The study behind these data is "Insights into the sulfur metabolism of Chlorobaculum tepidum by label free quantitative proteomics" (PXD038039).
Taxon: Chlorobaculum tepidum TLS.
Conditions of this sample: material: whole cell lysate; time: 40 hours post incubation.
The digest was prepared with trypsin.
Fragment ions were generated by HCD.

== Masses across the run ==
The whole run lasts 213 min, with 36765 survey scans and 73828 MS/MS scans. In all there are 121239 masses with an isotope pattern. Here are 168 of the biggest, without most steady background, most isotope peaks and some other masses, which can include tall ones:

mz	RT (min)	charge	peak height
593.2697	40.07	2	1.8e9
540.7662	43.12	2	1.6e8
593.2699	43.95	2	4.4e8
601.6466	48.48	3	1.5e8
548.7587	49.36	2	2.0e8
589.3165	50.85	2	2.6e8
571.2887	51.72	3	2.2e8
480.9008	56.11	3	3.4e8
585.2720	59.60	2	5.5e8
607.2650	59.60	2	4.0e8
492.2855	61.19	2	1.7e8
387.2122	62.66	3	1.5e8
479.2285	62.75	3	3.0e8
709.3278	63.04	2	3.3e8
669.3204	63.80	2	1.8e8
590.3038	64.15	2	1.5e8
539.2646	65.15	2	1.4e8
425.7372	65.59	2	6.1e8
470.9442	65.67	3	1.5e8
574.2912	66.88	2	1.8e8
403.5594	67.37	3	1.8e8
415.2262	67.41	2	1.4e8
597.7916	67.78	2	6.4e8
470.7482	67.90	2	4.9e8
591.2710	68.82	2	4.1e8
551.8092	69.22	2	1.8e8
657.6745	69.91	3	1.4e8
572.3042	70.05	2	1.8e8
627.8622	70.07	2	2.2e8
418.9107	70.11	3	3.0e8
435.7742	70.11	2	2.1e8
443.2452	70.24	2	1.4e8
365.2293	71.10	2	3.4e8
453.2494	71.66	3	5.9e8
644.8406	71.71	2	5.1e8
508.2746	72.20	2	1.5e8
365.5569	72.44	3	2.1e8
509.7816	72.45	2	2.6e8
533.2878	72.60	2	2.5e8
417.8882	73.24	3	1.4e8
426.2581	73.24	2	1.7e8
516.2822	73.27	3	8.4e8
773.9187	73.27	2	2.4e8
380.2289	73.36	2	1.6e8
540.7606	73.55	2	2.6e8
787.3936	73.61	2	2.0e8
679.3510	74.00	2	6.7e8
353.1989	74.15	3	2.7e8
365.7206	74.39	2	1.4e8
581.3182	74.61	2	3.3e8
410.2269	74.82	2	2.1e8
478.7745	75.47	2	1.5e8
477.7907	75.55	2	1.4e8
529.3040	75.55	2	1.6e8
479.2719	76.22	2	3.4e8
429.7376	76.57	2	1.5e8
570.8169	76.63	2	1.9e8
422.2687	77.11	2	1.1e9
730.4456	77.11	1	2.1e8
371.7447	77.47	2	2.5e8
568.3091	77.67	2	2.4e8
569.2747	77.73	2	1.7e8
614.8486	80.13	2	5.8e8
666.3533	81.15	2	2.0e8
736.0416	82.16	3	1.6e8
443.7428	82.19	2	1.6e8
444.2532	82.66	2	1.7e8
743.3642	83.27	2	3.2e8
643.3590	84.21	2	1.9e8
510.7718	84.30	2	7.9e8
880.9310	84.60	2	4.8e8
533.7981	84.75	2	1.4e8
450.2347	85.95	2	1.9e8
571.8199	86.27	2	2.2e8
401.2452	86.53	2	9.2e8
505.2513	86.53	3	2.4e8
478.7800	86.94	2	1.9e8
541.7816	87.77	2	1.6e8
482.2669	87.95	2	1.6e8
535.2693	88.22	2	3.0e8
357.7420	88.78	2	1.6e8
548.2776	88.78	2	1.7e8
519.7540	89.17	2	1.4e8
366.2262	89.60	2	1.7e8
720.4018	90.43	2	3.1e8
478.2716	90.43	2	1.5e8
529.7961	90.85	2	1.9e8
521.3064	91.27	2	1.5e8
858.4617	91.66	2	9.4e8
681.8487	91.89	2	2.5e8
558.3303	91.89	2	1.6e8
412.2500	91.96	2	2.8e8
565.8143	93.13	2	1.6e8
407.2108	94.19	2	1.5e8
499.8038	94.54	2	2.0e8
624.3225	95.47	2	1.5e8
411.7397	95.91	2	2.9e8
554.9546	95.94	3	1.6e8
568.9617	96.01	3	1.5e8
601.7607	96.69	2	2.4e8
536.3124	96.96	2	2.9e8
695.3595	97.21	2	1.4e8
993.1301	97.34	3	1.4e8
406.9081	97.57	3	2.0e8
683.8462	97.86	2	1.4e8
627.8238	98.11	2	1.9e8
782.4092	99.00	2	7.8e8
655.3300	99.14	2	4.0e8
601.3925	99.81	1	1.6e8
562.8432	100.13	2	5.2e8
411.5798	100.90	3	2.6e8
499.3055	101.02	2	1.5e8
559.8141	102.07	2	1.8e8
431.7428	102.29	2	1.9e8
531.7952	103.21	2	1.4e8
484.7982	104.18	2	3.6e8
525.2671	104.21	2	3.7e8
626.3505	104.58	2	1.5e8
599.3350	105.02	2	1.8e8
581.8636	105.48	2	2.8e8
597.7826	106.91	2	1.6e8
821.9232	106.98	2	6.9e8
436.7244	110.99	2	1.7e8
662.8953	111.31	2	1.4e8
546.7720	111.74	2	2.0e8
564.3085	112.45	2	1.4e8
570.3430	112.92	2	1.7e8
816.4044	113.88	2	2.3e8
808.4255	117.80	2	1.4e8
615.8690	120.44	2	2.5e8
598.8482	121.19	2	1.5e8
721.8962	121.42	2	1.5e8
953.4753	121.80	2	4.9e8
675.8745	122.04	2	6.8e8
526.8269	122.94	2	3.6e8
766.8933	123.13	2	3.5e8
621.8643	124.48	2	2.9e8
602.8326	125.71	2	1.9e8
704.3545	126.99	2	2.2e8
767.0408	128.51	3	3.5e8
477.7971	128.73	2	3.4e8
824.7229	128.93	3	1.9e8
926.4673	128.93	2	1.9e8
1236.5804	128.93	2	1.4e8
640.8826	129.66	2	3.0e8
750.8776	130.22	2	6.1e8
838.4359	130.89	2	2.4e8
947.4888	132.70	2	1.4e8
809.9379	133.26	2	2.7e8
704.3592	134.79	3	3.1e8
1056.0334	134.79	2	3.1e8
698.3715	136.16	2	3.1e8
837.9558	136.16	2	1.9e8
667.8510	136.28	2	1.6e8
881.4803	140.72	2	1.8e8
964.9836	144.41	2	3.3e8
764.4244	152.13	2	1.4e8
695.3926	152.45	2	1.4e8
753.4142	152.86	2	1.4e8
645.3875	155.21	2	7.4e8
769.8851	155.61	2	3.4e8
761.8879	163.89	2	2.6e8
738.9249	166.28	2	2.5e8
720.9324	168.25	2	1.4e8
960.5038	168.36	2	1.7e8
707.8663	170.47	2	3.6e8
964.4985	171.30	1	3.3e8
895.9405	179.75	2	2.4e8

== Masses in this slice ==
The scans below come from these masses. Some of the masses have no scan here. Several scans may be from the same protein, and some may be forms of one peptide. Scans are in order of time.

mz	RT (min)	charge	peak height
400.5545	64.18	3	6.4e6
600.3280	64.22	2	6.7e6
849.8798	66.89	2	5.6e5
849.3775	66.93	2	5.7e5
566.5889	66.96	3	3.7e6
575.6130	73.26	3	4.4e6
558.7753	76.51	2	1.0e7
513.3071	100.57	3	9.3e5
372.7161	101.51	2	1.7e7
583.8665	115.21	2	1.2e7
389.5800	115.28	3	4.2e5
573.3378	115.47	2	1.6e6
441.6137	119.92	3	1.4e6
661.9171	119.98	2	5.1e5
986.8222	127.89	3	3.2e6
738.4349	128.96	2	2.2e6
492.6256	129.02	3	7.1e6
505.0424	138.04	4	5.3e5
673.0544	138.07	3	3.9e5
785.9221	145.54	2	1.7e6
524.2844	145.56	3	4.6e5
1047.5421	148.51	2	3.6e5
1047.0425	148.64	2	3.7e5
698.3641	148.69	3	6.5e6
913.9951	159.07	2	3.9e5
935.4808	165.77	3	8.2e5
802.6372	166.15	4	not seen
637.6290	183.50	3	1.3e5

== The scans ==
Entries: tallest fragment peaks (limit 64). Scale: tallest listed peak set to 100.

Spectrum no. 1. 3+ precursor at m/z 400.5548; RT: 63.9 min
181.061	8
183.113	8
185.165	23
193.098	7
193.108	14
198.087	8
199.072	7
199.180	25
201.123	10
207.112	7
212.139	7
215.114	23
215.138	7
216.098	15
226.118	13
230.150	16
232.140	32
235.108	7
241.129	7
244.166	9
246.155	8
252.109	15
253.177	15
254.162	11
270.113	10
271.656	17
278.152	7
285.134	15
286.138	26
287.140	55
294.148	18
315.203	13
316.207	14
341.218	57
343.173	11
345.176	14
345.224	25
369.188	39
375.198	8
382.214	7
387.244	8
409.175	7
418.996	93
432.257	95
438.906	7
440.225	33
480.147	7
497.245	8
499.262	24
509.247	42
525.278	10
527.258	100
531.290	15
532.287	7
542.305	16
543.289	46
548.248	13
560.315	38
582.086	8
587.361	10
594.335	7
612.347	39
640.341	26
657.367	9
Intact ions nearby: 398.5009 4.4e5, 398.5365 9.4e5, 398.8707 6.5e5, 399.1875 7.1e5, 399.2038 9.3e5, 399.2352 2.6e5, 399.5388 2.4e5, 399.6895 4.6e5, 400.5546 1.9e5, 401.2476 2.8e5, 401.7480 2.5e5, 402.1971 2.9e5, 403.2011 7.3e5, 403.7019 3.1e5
Peak identities:
232.140: y2 +GR
345.224: y3 +I
432.257: y4 +S
560.315: y5 +Q
254.162: b2 +RP
369.188: b3 +D
440.225: b4 +A
527.258: b5 +S
640.341: b6 +L
215.114: y2-NH3
542.305: y5-H2O
543.289: y5-NH3
271.656: y5-H2O²⁺
509.247: b5-H2O
499.262: a5
612.347: a6
183.113: int(SL-H2O)
198.087: int(QS-H2O)
201.123: int(SL)
216.098: int(QS)
Hits:
1) RPDASLQSIGR	99%

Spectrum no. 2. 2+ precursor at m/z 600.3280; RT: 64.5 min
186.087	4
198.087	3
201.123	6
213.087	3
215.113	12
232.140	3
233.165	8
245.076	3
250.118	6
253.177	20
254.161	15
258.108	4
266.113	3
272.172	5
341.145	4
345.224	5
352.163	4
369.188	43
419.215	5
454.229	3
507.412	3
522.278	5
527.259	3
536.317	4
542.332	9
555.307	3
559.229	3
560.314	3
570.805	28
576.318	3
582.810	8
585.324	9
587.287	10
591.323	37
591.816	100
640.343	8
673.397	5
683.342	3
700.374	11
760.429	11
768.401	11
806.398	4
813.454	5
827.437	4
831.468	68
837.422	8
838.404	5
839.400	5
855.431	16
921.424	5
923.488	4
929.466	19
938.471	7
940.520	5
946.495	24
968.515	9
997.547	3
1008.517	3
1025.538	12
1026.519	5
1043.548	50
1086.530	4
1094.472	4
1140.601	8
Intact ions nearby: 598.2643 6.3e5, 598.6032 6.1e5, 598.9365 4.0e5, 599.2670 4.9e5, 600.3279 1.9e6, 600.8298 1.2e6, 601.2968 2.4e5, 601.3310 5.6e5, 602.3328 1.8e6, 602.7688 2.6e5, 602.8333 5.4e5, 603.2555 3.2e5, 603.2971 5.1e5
The same neutral mass as scan 1, at another charge. Shared peaks include that scan's b2, b3, b5, b6, y2, y3 and y5.
Peak identities:
232.140: y2 +GR
345.224: y3 +I
560.314: y5 +QS
673.397: y6 +L
760.429: y7 +S
831.468: y8 +A
946.495: y9 +D
1043.548: y10 +P
522.278: y10²⁺
254.161: b2 +RP
369.188: b3 +D
527.259: b5 +AS
640.343: b6 +L
768.401: b7 +Q
855.431: b8 +S
968.515: b9 +I
1025.538: b10 +G
215.113: y2-NH3
813.454: y8-H2O
929.466: y9-NH3
1026.519: y10-NH3
352.163: b3-NH3
837.422: b8-H2O
838.404: b8-NH3
419.215: b8-H2O²⁺
1008.517: b10-NH3
827.437: a8
940.520: a9
997.547: a10
591.323: parent-H2O²⁺
591.816: parent-NH3²⁺
201.123: int(SL)
213.087: int(PD)
839.400: b8-NH3 isotope
Hits:
1) RPDASLQSIGR	99%

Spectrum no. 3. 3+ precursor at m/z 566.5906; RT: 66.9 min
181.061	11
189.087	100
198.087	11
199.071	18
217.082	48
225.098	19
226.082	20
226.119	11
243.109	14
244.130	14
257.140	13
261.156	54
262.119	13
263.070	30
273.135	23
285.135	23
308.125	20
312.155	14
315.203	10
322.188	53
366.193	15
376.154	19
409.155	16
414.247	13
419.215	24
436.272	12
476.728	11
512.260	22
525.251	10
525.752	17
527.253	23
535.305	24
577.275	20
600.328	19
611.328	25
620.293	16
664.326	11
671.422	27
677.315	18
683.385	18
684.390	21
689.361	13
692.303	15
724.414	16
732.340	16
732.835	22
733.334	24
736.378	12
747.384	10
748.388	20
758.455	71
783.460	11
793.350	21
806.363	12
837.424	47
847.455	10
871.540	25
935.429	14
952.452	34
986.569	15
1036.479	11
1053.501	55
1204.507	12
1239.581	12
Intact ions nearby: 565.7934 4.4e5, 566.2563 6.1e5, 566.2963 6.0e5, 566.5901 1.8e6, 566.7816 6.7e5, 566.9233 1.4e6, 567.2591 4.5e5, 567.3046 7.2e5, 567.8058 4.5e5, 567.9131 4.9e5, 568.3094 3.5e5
Peak identities:
261.156: y2 +NK
736.378: y6
837.424: y7 +T
419.215: y7²⁺
952.452: y8 +D
476.728: y8²⁺
1053.501: y9 +T
527.253: y9²⁺
1239.581: y10 +W
620.293: y10²⁺
677.315: y11²⁺ +N
217.082: b2 +SE
244.130: y2-NH3
935.429: y8-NH3
1036.479: y9-NH3
732.340: y12-H2O²⁺
732.835: y12-NH3²⁺
199.071: b2-H2O
189.087: a2
733.334: y12-NH3²⁺ isotope
Hits:
1) SEQNWTDTGRFDNK	99%

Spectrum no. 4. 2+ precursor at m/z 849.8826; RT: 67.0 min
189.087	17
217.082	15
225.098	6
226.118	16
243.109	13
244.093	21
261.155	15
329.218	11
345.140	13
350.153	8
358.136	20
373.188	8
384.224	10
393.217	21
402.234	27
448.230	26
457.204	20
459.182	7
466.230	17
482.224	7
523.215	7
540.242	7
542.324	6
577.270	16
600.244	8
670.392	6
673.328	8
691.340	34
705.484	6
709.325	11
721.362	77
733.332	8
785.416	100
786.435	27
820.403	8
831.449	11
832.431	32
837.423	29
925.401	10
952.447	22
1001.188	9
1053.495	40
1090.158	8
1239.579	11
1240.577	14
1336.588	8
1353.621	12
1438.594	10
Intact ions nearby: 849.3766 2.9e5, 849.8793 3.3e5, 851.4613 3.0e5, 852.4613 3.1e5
Peak identities:
261.155: y2 +NK
837.423: y7
952.447: y8 +D
1053.495: y9 +T
1239.579: y10 +W
1353.621: y11 +N
217.082: b2 +SE
345.140: b3 +Q
459.182: b4 +N
820.403: y7-NH3
1336.588: y11-NH3
189.087: a2
1240.577: y10 isotope
Hits:
1) SEQNWTDTGRFDNK with an M+1 precursor	99%

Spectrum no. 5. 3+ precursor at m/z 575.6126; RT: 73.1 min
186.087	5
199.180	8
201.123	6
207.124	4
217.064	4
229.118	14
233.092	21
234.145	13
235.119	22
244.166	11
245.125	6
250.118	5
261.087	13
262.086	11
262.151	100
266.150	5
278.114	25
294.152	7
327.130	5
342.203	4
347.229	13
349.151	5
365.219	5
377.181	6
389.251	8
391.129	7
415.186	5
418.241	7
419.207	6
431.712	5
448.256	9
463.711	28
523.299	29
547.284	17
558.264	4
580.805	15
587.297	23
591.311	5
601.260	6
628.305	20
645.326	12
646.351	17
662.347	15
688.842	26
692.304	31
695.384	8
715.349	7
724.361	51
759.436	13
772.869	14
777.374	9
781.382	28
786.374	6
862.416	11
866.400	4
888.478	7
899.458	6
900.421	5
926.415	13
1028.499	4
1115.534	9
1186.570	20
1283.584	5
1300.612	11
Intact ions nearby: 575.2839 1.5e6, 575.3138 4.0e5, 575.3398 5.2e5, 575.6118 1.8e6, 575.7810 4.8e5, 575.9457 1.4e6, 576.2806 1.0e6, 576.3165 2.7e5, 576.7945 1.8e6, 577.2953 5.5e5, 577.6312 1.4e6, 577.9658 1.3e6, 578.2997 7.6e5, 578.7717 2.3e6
Peak identities:
262.151: y2 +SR
377.181: y3 +D
591.311: y5 +TL
662.347: y6 +A
777.374: y7 +D
580.805: y10²⁺ +NRI
645.326: y11²⁺ +E
688.842: y12²⁺ +S
724.361: y13²⁺ +A
781.382: y14²⁺ +N
278.114: b2 +YN
349.151: b3 +A
245.125: y2-NH3
715.349: y13-H2O²⁺
772.869: y14-NH3²⁺
261.087: b2-NH3
250.118: a2
186.087: int(NA)
201.123: int(ID-CO)
229.118: int(ID)
Hits:
1) YNASENRIDATLDSR	99%

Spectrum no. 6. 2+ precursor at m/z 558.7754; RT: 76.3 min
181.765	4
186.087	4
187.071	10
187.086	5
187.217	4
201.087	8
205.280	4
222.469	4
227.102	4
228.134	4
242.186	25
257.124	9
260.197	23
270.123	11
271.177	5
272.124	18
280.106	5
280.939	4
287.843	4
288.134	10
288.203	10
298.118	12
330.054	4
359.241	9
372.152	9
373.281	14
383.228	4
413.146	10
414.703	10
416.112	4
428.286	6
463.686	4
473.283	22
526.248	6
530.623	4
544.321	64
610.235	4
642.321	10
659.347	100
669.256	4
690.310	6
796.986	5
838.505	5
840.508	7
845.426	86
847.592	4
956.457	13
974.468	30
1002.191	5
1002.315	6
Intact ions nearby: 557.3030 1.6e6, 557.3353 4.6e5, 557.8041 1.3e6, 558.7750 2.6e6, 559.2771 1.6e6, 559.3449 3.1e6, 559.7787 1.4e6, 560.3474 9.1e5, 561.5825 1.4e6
Peak identities:
288.203: y2 +IR
359.241: y3 +A
473.283: y4 +N
544.321: y5 +A
659.347: y6 +D
845.426: y7 +W
974.468: y8 +E
272.124: b3 +AAE
271.177: y2-NH3
642.321: y6-NH3
414.703: y7-NH3²⁺
956.457: y8-H2O
186.087: int(AN)
187.071: int(DA)
201.087: int(AE)
257.124: int(ANA)
372.152: int(DANA)
Hits:
1) AAEWDANAIR	99%

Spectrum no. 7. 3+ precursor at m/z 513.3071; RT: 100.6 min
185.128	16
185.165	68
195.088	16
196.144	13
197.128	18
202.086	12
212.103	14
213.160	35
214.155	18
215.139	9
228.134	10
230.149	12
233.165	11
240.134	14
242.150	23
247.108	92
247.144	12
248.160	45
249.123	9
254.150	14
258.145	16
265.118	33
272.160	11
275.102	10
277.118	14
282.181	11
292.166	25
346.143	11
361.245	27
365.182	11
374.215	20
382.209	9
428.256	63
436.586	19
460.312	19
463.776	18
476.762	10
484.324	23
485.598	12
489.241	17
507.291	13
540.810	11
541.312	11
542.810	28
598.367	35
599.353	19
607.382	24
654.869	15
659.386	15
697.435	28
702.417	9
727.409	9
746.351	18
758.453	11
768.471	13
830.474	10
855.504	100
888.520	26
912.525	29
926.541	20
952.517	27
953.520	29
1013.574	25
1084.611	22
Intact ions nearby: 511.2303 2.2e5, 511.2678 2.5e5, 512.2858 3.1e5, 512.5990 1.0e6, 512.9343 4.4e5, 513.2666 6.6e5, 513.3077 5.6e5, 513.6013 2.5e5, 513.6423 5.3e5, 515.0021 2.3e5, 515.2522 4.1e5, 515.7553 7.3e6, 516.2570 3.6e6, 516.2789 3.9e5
Peak identities:
659.386: y5
758.453: y6 +V
855.504: y7 +P
428.256: y7²⁺
926.541: y8 +A
463.776: y8²⁺
1013.574: y9 +S
507.291: y9²⁺
1084.611: y10 +A
542.810: y10²⁺
599.353: y11²⁺ +L
213.160: b2 +VL
654.869: y12-NH3²⁺
185.165: a2
254.150: int(LAS-H2O)
272.160: int(LAS)
Hits:
1) VLQLASAPVIRQDK	99%
Probably mixed in: EYYKPTM[Oxidation]FVLTK (3+, m/z 512.60): y2 248.160, y3 361.245, y4 460.312, y5 607.382, y8 952.517

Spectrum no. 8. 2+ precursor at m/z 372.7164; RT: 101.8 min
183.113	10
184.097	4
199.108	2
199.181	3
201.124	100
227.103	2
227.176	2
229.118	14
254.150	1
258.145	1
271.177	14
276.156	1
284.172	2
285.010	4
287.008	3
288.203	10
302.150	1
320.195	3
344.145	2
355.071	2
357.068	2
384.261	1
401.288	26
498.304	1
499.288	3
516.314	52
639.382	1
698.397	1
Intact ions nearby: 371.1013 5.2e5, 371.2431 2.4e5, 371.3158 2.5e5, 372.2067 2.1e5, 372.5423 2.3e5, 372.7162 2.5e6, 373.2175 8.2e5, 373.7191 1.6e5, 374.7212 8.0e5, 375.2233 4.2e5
Peak identities: nothing assigned
Hits: no confident match

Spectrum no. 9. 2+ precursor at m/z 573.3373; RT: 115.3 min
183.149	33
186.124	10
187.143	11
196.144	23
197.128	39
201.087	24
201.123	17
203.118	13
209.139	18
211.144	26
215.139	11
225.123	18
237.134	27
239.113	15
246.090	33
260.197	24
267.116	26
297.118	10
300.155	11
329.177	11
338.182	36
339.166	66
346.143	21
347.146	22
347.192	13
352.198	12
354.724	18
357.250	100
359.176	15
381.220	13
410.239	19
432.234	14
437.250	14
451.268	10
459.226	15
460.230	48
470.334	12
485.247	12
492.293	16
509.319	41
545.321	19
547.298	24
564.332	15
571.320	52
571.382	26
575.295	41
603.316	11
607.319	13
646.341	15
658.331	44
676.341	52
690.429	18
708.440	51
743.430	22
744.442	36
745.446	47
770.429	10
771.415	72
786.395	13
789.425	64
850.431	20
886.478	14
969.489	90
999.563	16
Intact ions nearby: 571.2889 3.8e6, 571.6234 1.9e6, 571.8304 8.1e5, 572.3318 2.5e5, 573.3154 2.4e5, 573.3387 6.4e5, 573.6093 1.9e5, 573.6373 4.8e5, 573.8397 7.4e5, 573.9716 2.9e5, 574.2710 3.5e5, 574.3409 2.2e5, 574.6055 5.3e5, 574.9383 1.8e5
Peak identities:
260.197: y2 +LK
357.250: y3 +P
470.334: y4 +I
676.341: b5
789.425: b6 +I
886.478: b7 +P
999.563: b8 +L
658.331: b5-H2O
771.415: b6-H2O
564.332: parent-H2O²⁺
547.298: int(KDRF)
Hits:
1) EKDRFIPLK	35%
2) KEDRFIPLK	35%

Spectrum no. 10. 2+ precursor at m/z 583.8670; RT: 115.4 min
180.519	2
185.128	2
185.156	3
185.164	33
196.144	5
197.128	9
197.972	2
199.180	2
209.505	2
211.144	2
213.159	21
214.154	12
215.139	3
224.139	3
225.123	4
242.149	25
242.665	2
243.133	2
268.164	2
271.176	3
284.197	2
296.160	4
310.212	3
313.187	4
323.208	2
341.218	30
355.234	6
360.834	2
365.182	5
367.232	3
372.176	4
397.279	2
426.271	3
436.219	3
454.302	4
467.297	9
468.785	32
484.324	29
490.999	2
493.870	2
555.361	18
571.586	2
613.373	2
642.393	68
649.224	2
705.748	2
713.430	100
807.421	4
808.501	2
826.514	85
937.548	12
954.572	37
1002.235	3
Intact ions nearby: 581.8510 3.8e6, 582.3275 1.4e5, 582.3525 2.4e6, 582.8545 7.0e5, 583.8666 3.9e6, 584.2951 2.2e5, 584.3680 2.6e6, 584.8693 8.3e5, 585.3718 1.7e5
Relative to scan 7, the neutral mass is about 371.18 Da lighter. Shared peaks include scan 7's b2. Moved by the same mass: scan 7's y7 to 484.324 (y4 here), y8 to 555.361 (y5 here), y9 to 642.393 (y6 here), y10 to 713.430 (y7 here).
Peak identities:
484.324: y4
555.361: y5 +A
642.393: y6 +S
713.430: y7 +A
826.514: y8 +L
954.572: y9 +Q
213.159: b2 +VL
341.218: b3 +Q
454.302: b4 +L
271.176: y2-NH3
467.297: y4-NH3
313.187: y6-NH3²⁺
808.501: y8-H2O
937.548: y9-NH3
468.785: y9-H2O²⁺
323.208: b3-H2O
185.164: a2
185.128: int(LA)
197.128: int(PV)
214.154: int(LQ-CO)
242.149: int(LQ)
268.164: int(APV)
310.212: int(PVI)
355.234: int(LQL)
426.271: int(LQLA)
Hits:
1) VLQLASAPVIR	99%

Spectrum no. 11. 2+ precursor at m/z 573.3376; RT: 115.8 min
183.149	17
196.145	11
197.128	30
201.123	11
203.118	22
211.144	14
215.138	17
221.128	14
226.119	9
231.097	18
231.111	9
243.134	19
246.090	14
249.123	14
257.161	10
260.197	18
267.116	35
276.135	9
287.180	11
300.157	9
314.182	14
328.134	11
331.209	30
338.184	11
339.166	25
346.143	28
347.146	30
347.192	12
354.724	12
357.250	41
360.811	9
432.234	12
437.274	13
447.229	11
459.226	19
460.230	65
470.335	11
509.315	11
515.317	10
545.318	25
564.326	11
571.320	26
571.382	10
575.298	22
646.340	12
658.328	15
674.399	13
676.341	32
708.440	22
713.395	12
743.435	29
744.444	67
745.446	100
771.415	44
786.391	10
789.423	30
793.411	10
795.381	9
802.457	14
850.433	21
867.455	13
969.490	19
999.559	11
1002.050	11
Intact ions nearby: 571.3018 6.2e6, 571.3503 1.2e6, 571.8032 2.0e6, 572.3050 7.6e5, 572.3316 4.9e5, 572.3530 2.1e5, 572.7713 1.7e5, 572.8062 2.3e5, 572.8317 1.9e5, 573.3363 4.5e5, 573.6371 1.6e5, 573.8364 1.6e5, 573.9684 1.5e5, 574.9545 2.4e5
Peak identities:
260.197: y2 +LK
357.250: y3 +P
470.335: y4 +I
676.341: b5
789.423: b6 +I
999.559: b8 +PL
658.328: b5-H2O
771.415: b6-H2O
564.326: parent-H2O²⁺
Hits:
1) KEDRFIPLK	50%
2) EKDRFIPLK	45%
Probably mixed in: M[Oxidation]FGFAVEAEK (2+, m/z 572.77): y3 347.192, y6 646.340, y7 793.411, y8 850.433

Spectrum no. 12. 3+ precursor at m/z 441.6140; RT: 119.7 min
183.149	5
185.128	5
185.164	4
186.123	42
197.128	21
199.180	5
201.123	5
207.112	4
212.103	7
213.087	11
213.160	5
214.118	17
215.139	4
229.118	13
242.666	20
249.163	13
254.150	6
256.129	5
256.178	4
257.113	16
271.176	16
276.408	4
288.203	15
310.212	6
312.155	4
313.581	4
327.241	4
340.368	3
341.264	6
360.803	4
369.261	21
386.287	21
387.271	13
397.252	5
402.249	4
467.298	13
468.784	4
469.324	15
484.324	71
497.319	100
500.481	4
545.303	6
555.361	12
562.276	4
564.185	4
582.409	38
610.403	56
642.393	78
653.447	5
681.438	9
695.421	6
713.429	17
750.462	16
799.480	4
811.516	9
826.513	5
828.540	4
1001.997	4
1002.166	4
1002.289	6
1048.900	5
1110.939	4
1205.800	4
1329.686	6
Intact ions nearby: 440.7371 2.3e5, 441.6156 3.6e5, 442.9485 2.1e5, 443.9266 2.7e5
Compared with scan 10, the neutral mass is about 156.10 Da heavier. Shared peaks include that scan's y4, y5, y6, y7 and y8. Shifted by that mass: that scan's b2 to 369.261 (b3 here), b3 to 497.319 (b4 here), b4 to 610.403 (b5 here).
Peak identities:
288.203: y2 +IR
387.271: y3 +V
484.324: y4 +P
242.666: y4²⁺
555.361: y5 +A
642.393: y6 +S
713.429: y7 +A
826.513: y8 +L
256.178: b2 +RV
369.261: b3 +L
497.319: b4 +Q
249.163: b4²⁺
610.403: b5 +L
681.438: b6 +A
468.784: b9²⁺ +SAP
271.176: y2-NH3
467.298: y4-NH3
695.421: y7-H2O
750.462: b7-H2O
341.264: a3
469.324: a4
582.409: a5
653.447: a6
185.128: int(LA)
185.164: int(VL-CO)
197.128: int(PV)
213.160: int(VL)
256.129: int(SAP)
310.212: int(PVI)
Hits:
1) RVLQLASAPVIR	99%

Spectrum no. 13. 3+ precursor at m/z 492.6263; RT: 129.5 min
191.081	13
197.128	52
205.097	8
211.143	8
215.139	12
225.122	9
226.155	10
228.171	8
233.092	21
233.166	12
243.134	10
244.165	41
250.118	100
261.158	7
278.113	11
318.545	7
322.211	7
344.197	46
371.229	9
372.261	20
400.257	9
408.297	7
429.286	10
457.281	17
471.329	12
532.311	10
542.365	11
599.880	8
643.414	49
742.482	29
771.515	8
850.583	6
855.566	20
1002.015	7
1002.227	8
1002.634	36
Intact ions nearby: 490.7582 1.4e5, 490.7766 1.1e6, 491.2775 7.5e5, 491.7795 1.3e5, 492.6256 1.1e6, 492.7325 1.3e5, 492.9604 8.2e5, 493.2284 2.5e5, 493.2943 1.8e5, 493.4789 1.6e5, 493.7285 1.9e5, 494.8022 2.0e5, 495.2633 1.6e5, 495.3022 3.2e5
Peak identities:
244.165: y2 +PK
372.261: y3 +K
471.329: y4 +V
542.365: y5 +A
643.414: y6 +T
322.211: y6²⁺
742.482: y7 +V
855.566: y8 +L
1002.634: y9 +F
599.880: y11²⁺ +PV
400.257: y11³⁺
278.113: b2 +NY
226.155: y2-H2O
250.118: a2
197.128: int(PV)
228.171: int(VK)
233.166: int(FL-CO)
261.158: int(FL)
344.197: int(PVF)
371.229: int(VTAV)
457.281: int(PVFL)
Hits:
1) NYPVFLVTAVKPK	99%

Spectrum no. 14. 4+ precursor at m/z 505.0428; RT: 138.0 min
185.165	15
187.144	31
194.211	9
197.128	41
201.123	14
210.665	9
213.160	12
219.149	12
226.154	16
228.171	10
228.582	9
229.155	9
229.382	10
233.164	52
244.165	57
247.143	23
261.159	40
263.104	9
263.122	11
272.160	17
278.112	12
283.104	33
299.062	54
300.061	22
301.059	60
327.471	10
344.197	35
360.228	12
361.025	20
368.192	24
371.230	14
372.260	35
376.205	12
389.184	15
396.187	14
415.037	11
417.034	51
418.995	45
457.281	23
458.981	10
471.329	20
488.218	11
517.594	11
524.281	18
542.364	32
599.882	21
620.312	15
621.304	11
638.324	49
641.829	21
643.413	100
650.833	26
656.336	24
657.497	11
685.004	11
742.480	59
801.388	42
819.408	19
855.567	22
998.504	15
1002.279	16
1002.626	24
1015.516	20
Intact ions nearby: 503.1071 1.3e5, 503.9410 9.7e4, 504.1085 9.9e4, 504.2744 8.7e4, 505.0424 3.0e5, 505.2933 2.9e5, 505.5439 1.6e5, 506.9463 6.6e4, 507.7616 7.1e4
Against scan 13, this peptide measures about 541.29 Da heavier. The peaks in common include that scan's y3, y4, y5, y6, y7, y8, y9 and y11²⁺. Moved by the same mass: that scan's b2 to 819.408 (b7 here).
Peak identities:
244.165: y2 +PK
372.260: y3 +K
471.329: y4 +V
542.364: y5 +A
643.413: y6 +T
742.480: y7 +V
855.567: y8 +L
1002.626: y9 +F
599.882: y11²⁺ +PV
656.336: b6
819.408: b7 +Y
1015.516: b9 +PV
226.154: y2-H2O
283.104: b3-H2O
396.187: b4-H2O
524.281: b5-H2O
638.324: b6-H2O
801.388: b7-H2O
998.504: b9-NH3
272.160: int(VTA)
344.197: int(PVF)
360.228: int(VFL)
371.230: int(VTAV)
457.281: int(PVFL)
Hits:
1) EGNLKNYPVFLVTAVKPK	99%

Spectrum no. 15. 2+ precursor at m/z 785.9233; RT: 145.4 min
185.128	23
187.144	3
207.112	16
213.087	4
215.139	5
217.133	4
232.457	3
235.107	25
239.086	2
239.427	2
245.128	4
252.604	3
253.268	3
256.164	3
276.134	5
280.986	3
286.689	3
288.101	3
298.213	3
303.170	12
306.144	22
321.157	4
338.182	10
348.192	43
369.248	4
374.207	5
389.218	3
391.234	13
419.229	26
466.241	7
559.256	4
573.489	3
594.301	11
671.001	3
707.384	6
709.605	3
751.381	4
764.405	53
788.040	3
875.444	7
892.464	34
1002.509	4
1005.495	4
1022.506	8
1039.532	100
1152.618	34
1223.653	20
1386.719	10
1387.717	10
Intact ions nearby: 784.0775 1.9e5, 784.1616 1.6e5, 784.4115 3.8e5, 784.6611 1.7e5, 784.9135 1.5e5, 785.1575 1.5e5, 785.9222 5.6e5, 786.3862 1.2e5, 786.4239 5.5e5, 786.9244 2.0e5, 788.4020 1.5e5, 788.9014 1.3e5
Peak identities:
338.182: y2 +YR
466.241: y3 +Q
594.301: y4 +Q
707.384: y5 +L
764.405: y6 +G
892.464: y7 +Q
1039.532: y8 +F
1152.618: y9 +I
1223.653: y10 +A
1386.719: y11 +Y
185.128: b2 +IA
348.192: b3 +Y
419.229: b4 +A
321.157: y2-NH3
875.444: y7-NH3
1022.506: y8-NH3
391.234: a4
207.112: int(AY-CO)
235.107: int(AY)
276.134: int(FQ)
306.144: int(AYA)
389.218: int(IFQ)
1387.717: y11 isotope
Hits:
1) IAYAIFQGLQQYR	99%

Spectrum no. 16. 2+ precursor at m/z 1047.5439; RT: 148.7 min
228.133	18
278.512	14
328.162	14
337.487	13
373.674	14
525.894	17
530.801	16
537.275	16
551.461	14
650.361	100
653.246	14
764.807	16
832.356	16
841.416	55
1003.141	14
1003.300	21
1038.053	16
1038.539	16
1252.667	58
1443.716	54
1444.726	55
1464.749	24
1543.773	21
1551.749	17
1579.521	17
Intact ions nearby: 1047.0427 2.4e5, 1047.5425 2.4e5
Peak identities:
537.275: y5
650.361: y6 +I
1252.667: y12
1464.749: y14 +PD
228.133: b2 +VQ
841.416: b8
1443.716: b14
1038.539: parent-NH3²⁺
1444.726: b14 isotope
Hits:
1) VQGSTRPDGVFLADIGSFAR with an M+1 precursor	90%

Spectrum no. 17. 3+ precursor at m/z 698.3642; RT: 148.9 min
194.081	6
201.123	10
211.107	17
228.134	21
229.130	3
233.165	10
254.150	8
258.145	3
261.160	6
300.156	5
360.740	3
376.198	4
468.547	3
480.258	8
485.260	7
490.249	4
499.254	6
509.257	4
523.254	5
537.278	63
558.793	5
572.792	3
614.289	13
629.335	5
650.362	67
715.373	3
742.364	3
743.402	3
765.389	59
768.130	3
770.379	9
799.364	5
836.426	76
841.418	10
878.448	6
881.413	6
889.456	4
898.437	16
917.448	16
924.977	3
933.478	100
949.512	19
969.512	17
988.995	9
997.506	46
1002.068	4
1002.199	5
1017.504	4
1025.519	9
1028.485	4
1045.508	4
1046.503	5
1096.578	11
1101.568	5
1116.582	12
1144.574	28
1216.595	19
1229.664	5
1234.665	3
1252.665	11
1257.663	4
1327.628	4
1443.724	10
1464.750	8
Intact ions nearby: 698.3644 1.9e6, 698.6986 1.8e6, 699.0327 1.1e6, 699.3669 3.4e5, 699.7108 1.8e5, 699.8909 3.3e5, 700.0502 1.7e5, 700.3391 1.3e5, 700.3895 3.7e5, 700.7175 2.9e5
Peak identities:
480.258: y4
537.278: y5 +G
650.362: y6 +I
765.389: y7 +D
836.426: y8 +A
949.512: y9 +L
1096.578: y10 +F
1252.665: y12 +GV
1464.750: y14 +PD
933.478: y18²⁺
228.134: b2 +VQ
629.335: b6
841.418: b8 +PD
898.437: b9 +G
997.506: b10 +V
499.254: b10²⁺
1144.574: b11 +F
572.792: b11²⁺
1257.663: b12 +L
1443.724: b14 +AD
229.130: y2-NH3
376.198: y3-NH3
1234.665: y12-H2O
988.995: y19-NH3²⁺
211.107: b2-NH3
881.413: b9-NH3
490.249: b10-H2O²⁺
969.512: a10
1116.582: a11
1229.664: a12
233.165: int(FL-CO)
258.145: int(IGS)
261.160: int(FL)
300.156: int(LAD)
Hits:
1) VQGSTRPDGVFLADIGSFAR	99%

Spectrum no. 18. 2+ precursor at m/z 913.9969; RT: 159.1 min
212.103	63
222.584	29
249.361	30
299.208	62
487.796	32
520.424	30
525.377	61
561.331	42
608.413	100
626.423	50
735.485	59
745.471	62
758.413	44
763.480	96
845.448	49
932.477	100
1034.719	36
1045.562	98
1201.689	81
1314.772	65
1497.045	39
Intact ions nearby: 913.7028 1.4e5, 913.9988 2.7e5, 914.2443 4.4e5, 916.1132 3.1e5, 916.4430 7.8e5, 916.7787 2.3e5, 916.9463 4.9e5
Peak identities: nothing assigned
Hits: no peptide assigned

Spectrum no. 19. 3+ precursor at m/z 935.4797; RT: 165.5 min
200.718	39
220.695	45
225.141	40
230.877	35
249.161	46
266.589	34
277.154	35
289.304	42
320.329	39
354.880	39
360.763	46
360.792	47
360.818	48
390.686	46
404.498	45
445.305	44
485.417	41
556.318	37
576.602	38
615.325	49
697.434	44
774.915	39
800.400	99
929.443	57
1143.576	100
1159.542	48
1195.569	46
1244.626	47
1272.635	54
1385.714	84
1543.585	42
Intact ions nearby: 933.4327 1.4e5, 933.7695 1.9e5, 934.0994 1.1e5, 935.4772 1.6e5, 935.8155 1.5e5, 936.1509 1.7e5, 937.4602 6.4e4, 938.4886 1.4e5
Peak identities:
615.325: y6
800.400: y8 +NA
929.443: y9 +E
1143.576: y11 +TI
1159.542: b11
1272.635: b12 +I
1385.714: b13 +L
Hits:
1) NASFLRPDNSGILYLTIENATGNPAR	90%

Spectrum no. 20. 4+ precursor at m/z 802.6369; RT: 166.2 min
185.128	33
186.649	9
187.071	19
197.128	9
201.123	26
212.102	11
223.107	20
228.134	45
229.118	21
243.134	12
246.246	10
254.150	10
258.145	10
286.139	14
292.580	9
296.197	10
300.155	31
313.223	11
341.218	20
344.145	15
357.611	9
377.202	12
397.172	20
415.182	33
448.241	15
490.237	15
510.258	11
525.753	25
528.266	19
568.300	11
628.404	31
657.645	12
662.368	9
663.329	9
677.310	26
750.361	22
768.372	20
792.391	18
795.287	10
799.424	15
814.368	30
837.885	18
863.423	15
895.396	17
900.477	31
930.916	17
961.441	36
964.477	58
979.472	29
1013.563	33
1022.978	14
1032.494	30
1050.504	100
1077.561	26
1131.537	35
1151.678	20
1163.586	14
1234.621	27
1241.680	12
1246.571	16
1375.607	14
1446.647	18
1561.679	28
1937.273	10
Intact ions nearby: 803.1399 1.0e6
Peak identities:
377.202: y3 +TEK
448.241: y4 +A
677.310: y6 +ND
814.368: y7 +H
961.441: y8 +F
1131.537: y10 +GL
1246.571: y11 +D
1375.607: y12 +E
1446.647: y13 +A
1561.679: y14 +D
837.885: y15²⁺ +L
895.396: y16²⁺ +D
930.916: y17²⁺ +A
1022.978: y19²⁺ +AI
243.134: b2 +EL
768.372: b7
979.472: b10 +PGG
490.237: b10²⁺
1050.504: b11 +A
525.753: b11²⁺
1163.586: b12 +L
1234.621: b13 +A
258.145: y2-H2O
663.329: b6-H2O
750.361: b7-H2O
1032.494: b11-H2O
185.128: int(AL)
201.123: int(DL-CO)
212.102: int(PGG)
229.118: int(DL)
286.139: int(DGL)
344.145: int(DLD)
Hits:
1) ELIGHMSPGGALAIADLDAEDGLFHNDATEK	99%
Probably mixed in: EGIDLLTAEDILM[Oxidation]R (2+, m/z 802.91): b2 187.071, b3 300.155, b4 415.182, b5 528.266, y6 792.391, y8 964.477, y9 1077.561

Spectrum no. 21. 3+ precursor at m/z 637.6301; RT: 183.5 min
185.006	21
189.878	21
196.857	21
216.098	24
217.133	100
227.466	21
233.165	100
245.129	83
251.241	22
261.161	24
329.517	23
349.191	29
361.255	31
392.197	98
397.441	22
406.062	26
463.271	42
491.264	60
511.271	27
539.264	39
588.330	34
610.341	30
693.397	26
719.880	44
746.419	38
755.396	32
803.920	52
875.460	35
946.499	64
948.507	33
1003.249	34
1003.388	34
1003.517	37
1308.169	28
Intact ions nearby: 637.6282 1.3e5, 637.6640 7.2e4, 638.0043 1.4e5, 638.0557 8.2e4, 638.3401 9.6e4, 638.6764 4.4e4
Peak identities: nothing assigned
Hits: no confident match

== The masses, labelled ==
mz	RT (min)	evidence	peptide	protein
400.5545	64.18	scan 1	RPDASLQSIGR	amiB
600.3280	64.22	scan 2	RPDASLQSIGR	amiB
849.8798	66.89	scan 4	SEQNWTDTGRFDNK with an M+1 precursor	Methyltransferase, putative (Q8KE04)
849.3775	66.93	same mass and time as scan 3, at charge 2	SEQNWTDTGRFDNK	Methyltransferase, putative (Q8KE04)
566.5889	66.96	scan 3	SEQNWTDTGRFDNK	Methyltransferase, putative (Q8KE04)
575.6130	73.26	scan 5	YNASENRIDATLDSR	amiB
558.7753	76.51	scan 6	AAEWDANAIR	Methyltransferase, putative (Q8KE04)
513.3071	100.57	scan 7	VLQLASAPVIRQDK	amiB
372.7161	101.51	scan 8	unassigned	-
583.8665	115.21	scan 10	VLQLASAPVIR	amiB
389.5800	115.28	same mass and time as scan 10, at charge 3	VLQLASAPVIR	amiB
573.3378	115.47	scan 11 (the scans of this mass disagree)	KEDRFIPLK (only a guess)	amiB, if the peptide is right
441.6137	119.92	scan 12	RVLQLASAPVIR	amiB
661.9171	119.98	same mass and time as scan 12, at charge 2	RVLQLASAPVIR	amiB
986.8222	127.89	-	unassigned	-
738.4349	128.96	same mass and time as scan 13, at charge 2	NYPVFLVTAVKPK	Methyltransferase, putative (Q8KE04)
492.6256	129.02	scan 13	NYPVFLVTAVKPK	Methyltransferase, putative (Q8KE04)
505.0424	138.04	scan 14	EGNLKNYPVFLVTAVKPK	Methyltransferase, putative (Q8KE04)
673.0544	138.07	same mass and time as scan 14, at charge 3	EGNLKNYPVFLVTAVKPK	Methyltransferase, putative (Q8KE04)
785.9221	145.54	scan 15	IAYAIFQGLQQYR	amiB
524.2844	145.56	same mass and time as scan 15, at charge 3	IAYAIFQGLQQYR	amiB
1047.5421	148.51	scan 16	VQGSTRPDGVFLADIGSFAR with an M+1 precursor	amiB
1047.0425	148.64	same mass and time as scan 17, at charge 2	VQGSTRPDGVFLADIGSFAR	amiB
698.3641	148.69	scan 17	VQGSTRPDGVFLADIGSFAR	amiB
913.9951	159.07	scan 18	unassigned	-
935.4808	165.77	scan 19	NASFLRPDNSGILYLTIENATGNPAR	amiB
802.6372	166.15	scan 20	ELIGHMSPGGALAIADLDAEDGLFHNDATEK	Methyltransferase, putative (Q8KE04)
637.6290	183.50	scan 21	unassigned	-

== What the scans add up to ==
- Scans 1, 2, 5, 7, 10, 12, 15, 16, 17 and 19: 8 peptides of N-acetylmuramoyl-L-alanine amidase (amiB, Q8KGB4). These scans cover residues 17-36, 83-97, 119-144, 201-226 and 522-534 of its 549 residues. Scan 11 may belong here too.
- Scans 3, 4, 6, 13, 14 and 20: 5 peptides of Methyltransferase, putative (CT0890, Q8KE04). These scans cover residues 2-25, 135-165 and 201-218 of its 219 residues.